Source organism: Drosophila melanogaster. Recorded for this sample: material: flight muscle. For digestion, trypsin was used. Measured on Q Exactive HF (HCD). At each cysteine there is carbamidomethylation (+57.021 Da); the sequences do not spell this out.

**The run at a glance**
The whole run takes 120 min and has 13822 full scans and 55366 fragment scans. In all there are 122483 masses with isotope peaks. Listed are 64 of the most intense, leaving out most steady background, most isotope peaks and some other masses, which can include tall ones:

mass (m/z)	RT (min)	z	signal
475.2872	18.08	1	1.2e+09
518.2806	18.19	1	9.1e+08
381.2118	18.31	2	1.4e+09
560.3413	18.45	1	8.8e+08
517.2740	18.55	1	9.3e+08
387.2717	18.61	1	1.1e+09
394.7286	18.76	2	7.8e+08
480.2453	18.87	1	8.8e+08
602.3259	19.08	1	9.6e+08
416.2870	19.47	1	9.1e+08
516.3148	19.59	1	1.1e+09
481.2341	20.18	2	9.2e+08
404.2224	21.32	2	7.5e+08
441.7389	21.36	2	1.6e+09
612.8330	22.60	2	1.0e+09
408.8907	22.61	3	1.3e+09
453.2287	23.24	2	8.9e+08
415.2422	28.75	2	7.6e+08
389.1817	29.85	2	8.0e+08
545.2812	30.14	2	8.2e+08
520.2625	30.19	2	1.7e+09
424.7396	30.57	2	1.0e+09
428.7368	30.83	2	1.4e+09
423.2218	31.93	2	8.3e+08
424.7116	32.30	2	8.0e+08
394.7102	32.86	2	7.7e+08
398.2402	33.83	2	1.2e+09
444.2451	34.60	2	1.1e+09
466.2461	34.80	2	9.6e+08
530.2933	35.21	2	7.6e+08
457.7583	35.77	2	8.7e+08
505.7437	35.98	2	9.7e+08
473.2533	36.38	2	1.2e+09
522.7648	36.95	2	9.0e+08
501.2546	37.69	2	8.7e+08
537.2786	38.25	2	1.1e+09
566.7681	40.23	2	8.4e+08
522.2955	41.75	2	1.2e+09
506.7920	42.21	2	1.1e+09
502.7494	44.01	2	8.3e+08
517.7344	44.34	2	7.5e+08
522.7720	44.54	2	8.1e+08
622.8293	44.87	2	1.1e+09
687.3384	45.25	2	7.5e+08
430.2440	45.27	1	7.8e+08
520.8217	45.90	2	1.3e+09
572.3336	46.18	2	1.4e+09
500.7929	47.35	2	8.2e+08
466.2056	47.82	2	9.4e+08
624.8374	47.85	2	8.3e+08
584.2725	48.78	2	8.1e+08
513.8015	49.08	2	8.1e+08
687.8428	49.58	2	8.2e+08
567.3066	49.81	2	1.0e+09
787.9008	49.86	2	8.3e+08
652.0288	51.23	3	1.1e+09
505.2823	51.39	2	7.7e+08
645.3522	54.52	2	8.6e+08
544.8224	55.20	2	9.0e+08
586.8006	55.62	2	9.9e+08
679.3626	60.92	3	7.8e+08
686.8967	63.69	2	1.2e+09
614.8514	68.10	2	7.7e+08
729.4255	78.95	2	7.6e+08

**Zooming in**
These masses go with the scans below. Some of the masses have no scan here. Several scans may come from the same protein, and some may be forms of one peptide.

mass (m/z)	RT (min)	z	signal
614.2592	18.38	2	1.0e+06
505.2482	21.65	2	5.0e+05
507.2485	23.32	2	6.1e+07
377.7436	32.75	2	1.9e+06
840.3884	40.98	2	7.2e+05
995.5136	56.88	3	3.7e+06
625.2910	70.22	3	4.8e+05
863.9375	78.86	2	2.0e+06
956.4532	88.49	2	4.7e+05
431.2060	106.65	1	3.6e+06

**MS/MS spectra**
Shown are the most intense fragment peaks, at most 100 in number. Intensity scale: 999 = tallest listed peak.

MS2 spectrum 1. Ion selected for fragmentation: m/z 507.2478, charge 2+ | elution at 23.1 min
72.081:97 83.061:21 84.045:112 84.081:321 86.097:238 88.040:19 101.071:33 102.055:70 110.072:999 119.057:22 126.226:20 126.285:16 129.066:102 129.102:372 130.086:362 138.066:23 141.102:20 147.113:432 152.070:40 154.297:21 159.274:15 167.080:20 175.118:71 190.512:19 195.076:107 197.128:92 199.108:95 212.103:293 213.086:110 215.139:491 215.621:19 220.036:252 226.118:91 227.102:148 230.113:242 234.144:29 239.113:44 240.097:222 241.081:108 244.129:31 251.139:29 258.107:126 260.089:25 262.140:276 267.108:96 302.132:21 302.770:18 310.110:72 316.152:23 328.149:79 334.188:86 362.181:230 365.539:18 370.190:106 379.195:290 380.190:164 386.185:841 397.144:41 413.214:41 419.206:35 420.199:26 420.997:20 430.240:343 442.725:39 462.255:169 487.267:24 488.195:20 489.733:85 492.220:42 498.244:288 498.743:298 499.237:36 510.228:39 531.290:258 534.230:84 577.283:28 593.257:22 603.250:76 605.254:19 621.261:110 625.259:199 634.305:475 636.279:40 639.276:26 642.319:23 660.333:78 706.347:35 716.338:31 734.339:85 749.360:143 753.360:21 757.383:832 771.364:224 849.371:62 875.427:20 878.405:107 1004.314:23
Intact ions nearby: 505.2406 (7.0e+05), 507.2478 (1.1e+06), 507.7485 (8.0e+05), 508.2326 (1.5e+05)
Peaks accounted for: y1 147.113, y2 262.140, y4 462.255, y5 577.283, y6 634.305, y7 771.364, y7^2 386.185, y8^2 442.725, b3 380.190, b6 639.276, y1-H2O 129.102, y1-NH3 130.086, y2-H2O 244.129, y7-H2O 753.360, b3-H2O 362.181, b4-H2O 419.206, b5-H2O 534.230, b6-H2O 621.261, b8-H2O 849.371, a1 102.055, a2 215.139, p-H2O^2 498.244, internal GDS 260.089, internal DSL 316.152, internal HGDS 397.144, Imm-E-H2O 84.045, Imm-K-NH3 84.081, Imm-L/I 86.097, Imm-D 88.040, Imm-H 110.072, p-H2O^2+i 498.743
ID: EIHGDSLDK
Assignment confidence: 0.99
Also possible: -
Source protein: Calcium load-activated calcium channel (anon-37B-2, Q9VJ11)
Likely co-fragmented peptide: QEPETPGTR/2 at m/z 507.75, with y1 175.118, b2 258.107, y4 430.240, y5 531.290, y6 660.333, y7 757.383

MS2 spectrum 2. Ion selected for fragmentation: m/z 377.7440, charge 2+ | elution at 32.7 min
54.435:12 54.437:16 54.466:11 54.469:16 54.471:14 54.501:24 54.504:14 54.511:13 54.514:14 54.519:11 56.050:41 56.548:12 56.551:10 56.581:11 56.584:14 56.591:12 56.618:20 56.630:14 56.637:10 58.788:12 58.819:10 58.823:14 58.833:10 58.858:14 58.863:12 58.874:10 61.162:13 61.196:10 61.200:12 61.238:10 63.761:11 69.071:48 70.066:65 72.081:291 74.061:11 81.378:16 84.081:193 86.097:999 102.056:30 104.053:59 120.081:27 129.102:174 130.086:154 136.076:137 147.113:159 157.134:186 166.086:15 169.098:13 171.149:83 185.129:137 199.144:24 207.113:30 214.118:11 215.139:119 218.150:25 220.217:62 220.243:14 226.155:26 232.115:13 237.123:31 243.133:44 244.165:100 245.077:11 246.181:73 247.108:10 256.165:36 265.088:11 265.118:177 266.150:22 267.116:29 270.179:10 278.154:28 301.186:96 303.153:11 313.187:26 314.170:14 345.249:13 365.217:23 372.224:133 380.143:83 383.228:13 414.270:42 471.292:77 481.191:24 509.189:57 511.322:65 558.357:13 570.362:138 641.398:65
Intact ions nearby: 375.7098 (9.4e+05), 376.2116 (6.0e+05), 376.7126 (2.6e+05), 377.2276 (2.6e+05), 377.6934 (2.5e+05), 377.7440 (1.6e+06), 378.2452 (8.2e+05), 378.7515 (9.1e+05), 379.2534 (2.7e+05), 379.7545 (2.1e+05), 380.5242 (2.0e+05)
Peaks accounted for: y1 147.113, y2 244.165, y3 301.186, y4 372.224, y5 471.292, y6 570.362, y7 641.398, b2 185.129, b6 511.322, y1-H2O 129.102, y1-NH3 130.086, y2-H2O 226.155, a2 157.134, internal VV-CO 171.149, internal VV 199.144, internal AVV 270.179, Imm-P 70.066, Imm-V 72.081, Imm-K-NH3 84.081, Imm-L/I 86.097
ID: IAVVAGPK
Assignment confidence: 0.99
Also possible: -
Source protein: Innexin inx2 (Inx2, Q9V427)

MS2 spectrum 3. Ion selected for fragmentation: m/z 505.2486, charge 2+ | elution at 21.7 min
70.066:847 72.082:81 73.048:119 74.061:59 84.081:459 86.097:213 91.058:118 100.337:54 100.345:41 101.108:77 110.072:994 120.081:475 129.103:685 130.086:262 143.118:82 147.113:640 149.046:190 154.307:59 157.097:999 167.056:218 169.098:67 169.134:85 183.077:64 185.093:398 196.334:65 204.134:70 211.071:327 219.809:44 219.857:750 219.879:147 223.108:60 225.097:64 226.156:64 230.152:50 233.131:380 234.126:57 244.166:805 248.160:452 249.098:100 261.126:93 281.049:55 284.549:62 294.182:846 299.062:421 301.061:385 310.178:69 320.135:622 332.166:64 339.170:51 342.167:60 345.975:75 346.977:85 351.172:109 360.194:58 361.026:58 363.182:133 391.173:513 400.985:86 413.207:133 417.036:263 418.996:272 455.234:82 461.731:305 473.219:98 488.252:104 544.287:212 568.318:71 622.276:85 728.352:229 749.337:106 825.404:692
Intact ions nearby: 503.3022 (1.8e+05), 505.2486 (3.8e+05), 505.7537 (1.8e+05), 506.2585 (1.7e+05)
Peaks accounted for: y1 147.113, y2 204.134, y5 455.234, y6 568.318, y7 728.352, y8 825.404, y8^2 413.207, y9^2 461.731, b2 185.093, y1-H2O 129.103, y1-NH3 130.086, a2 157.097, internal PCLGGH 622.276, Imm-P 70.066, Imm-K-NH3 84.081, Imm-L/I 86.097, Imm-K 101.108, Imm-H 110.072
ID: SPPCLGGHGK
Assignment confidence: 0.99
Also possible: -
Source protein: BolA-like protein DDB_G0274169 (CG13621, Q9VC53)

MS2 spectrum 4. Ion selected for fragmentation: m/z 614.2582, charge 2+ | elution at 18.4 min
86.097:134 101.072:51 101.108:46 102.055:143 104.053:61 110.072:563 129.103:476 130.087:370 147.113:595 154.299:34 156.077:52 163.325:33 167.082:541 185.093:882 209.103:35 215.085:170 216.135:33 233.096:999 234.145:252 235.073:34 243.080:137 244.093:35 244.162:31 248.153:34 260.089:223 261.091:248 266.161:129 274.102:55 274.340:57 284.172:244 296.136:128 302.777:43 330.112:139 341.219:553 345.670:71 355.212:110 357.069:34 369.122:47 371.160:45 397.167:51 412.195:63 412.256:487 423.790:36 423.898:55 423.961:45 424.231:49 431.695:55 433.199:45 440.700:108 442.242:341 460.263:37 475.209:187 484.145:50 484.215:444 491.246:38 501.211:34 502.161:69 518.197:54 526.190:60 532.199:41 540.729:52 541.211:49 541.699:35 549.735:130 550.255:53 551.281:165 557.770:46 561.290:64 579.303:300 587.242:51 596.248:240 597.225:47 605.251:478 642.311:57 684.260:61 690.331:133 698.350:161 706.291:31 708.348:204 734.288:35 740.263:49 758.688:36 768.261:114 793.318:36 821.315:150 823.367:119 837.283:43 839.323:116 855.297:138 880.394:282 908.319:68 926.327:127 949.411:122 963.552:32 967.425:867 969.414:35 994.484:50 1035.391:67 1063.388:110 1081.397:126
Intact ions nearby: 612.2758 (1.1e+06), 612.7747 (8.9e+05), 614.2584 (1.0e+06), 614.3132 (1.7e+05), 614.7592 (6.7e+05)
Peaks accounted for: y1 147.113, y2 284.172, y3 355.212, y4 442.242, y5 579.303, y6 708.348, y7 823.367, y7^2 412.195, y8 880.394, y8^2 440.700, y9 967.425, y9^2 484.215, y10^2 549.735, b2 261.091, b10 1081.397, b10^2 541.211, y1-H2O 129.103, y1-NH3 130.087, y2-H2O 266.161, y4-H2O 424.231, y5-H2O 561.290, y6-H2O 690.331, y6-H2O^2 345.670, y8-H2O^2 431.695, y9-H2O 949.411, y9-H2O^2 475.209, y10-H2O^2 540.729, b2-H2O 243.080, b3-H2O 330.112, b5-H2O 502.161, b7-H2O 768.261, b8-H2O 855.297, b9-H2O 926.327, b10-H2O 1063.388, b10-H2O^2 532.199, a1 102.055, a2 233.096, p-H2O^2 605.251, internal AH 209.103, internal SGD 260.089, internal HSA 296.136, internal HSAH 433.199, Imm-K 101.108, Imm-M 104.053, Imm-H 110.072
ID: EMSGDEHSAHK
Assignment confidence: 0.99
Also possible: -
Source protein: Innexin inx2 (Inx2, Q9V427)

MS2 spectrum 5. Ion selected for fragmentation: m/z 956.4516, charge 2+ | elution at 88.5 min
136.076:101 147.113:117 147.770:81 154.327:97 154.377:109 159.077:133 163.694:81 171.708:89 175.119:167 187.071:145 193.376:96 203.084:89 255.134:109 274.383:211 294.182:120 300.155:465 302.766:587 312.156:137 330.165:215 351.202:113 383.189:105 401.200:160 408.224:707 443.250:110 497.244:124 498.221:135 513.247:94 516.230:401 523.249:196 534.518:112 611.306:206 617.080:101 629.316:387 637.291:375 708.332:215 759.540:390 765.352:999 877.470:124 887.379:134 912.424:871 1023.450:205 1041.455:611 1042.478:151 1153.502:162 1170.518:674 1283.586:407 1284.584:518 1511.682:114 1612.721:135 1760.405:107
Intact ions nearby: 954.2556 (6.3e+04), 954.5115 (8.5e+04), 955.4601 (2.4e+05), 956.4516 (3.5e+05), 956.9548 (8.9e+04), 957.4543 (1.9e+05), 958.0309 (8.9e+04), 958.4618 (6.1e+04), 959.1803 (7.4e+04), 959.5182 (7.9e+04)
Peaks accounted for: y1 147.113, y2 294.182, y3 351.202, y4 408.224, y5 523.249, y6 637.291, y7 708.332, y8 765.352, y9 912.424, y10 1041.455, y11 1170.518, y12 1283.586, y14 1511.682, b2 187.071, b3 300.155, b4 401.200, b5 516.230, b6 629.316, y10-H2O 1023.450, b4-H2O 383.189, b5-H2O 498.221, b6-H2O 611.306, a2 159.077, internal LTD-H2O 312.156, internal LTD 330.165, internal LTDL 443.250, y12+i 1284.584
ID: DALTDLLEEFGANDGGFK
Assignment confidence: 0.99
Also possible: -
Source protein: LD15002p (Pur-alpha, Q95RR6)

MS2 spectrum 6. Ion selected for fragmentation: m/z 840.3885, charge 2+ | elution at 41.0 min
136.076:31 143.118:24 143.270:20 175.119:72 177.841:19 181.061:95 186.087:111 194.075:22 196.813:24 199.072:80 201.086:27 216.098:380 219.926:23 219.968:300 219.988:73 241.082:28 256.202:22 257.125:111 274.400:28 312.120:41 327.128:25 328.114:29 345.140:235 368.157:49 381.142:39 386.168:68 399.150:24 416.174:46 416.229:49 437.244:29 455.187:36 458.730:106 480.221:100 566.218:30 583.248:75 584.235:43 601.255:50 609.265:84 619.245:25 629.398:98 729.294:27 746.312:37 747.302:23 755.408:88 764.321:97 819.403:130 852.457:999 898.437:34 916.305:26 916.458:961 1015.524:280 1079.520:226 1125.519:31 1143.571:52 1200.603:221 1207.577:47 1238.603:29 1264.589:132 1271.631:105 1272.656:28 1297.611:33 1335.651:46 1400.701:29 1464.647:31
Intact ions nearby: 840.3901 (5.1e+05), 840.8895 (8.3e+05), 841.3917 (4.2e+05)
Peaks accounted for: y1 175.119, y4 480.221, y5 609.265, y7 819.403, y8 916.458, y8^2 458.730, y9 1079.520, y10 1207.577, y11 1264.589, y12 1335.651, b2 216.098, b3 345.140, b4 416.174, b6 601.255, b7 764.321, y7-CH4SO 755.408, y8-CH4SO 852.457, y8-H2O 898.437, y9-CH4SO 1015.524, y10-CH4SO 1143.571, y11-CH4SO 1200.603, y12-CH4SO 1271.631, b2-NH3 199.072, b3-H2O 327.128, b3-NH3 328.114, b4-NH3 399.150, b5-H2O 455.187, b6-H2O 583.248, b6-NH3 584.235, b7-H2O 746.312, b7-NH3 747.302, internal GQ 186.087, internal EA 201.086, internal AGQ 257.125, internal QEAG 386.168, Imm-Y 136.076
ID: SQEAGQYPPIESAM(ox)R
Assignment confidence: 0.99
Also possible: -
Source protein: BolA-like protein DDB_G0274169 (CG13621, Q9VC53)

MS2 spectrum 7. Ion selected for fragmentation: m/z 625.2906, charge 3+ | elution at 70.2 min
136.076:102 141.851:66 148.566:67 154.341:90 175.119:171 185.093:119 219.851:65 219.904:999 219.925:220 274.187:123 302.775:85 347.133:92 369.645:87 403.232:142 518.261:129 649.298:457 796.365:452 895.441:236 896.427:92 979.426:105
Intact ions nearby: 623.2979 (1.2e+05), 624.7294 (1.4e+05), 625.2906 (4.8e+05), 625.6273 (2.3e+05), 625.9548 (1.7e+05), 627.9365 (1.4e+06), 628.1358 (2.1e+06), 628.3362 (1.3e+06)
Peaks accounted for: y1 175.119, y2 274.187, y3 403.232, y4 518.261, y5 649.298, y6 796.365, y7 895.441, b6^2 369.645, b8 979.426, a2 185.093
ID: DPMEHQLQVFMDEVR
Assignment confidence: 0.99
Also possible: -
Source protein: Eukaryotic translation initiation factor 3 subunit L (eIF3l, Q9VTU4)

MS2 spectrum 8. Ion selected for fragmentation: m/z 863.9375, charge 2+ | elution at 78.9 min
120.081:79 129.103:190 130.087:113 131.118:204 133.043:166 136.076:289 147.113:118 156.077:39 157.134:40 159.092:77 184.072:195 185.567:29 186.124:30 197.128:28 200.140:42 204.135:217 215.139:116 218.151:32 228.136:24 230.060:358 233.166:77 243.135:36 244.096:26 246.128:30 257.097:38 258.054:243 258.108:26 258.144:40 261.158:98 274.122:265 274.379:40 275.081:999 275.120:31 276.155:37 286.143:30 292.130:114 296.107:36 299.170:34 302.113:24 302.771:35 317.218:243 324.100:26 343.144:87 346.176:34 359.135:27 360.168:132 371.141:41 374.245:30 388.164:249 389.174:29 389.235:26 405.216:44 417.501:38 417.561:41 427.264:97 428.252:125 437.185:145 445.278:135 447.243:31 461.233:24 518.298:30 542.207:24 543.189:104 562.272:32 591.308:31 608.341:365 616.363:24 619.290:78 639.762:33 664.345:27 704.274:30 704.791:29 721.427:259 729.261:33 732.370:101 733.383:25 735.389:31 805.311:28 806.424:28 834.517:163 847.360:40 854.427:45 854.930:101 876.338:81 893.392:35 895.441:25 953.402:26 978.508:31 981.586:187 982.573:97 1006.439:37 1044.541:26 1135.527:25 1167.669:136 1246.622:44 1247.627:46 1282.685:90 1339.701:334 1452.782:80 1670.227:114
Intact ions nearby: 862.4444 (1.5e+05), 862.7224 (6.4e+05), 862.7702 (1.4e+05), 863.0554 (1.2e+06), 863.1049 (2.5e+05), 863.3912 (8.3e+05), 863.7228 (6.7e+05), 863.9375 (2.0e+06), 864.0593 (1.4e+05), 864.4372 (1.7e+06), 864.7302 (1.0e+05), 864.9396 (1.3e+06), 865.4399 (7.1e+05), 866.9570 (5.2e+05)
Peaks accounted for: y1 147.113, y2 204.135, y3 317.218, y4 445.278, y5 608.341, y6 721.427, y7 834.517, y8 981.586, y9 1167.669, y10 1282.685, y11 1339.701, y12 1452.782, b2 275.081, b3 388.164, b8 1006.439, y1-H2O 129.103, y1-NH3 130.087, y2-H2O 186.124, y4-H2O 427.264, y4-NH3 428.252, y5-NH3 591.308, b2-NH3 258.054, b3-NH3 371.141, b5-H2O 542.207, b5-NH3 543.189, b6-NH3 729.261, b7-NH3 876.338, a1 133.043, a3 360.168, p-H2O^2 854.930, internal NI-CO 200.140, internal NI 228.136, internal FL-CO 233.166, internal FL 261.158, internal YQ 292.130, internal QLG 299.170, internal DW 302.113, internal GDW 359.135, internal FLL 374.245, internal LYQ 405.216, internal WFL 447.243, internal LLYQ 518.298, Imm-F 120.081, Imm-Y 136.076, Imm-W 159.092
ID: CNIGDWFLLYQLGK
Assignment confidence: 0.99
Also possible: -
Source protein: Innexin inx2 (Inx2, Q9V427)

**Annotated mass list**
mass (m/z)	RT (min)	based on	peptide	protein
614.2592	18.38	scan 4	EMSGDEHSAHK	Inx2
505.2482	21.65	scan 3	SPPCLGGHGK	BolA-like protein DDB_G0274169 (Q9VC53)
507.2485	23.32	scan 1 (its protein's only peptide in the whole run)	EIHGDSLDK	anon-37B-2 (rests on one peptide)
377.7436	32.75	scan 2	IAVVAGPK	Inx2
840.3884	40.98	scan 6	SQEAGQYPPIESAM(ox)R	BolA-like protein DDB_G0274169 (Q9VC53)
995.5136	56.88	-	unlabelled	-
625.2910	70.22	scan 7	DPMEHQLQVFMDEVR	eIF3l
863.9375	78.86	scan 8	CNIGDWFLLYQLGK	Inx2
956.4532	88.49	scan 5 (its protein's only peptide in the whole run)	DALTDLLEEFGANDGGFK	Pur-alpha (rests on one peptide)
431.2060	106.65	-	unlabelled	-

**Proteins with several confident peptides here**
- Scans 2, 4 and 8: 3 peptides of Innexin inx2 (Inx2, Q9V427). These scans cover residues 290-297, 322-335 and 352-362 of its 367 residues.
- Scans 3 and 6: 2 peptides of BolA-like protein DDB_G0274169 (CG13621, Q9VC53). These scans cover residues 37-51 and 141-150 of its 150 residues.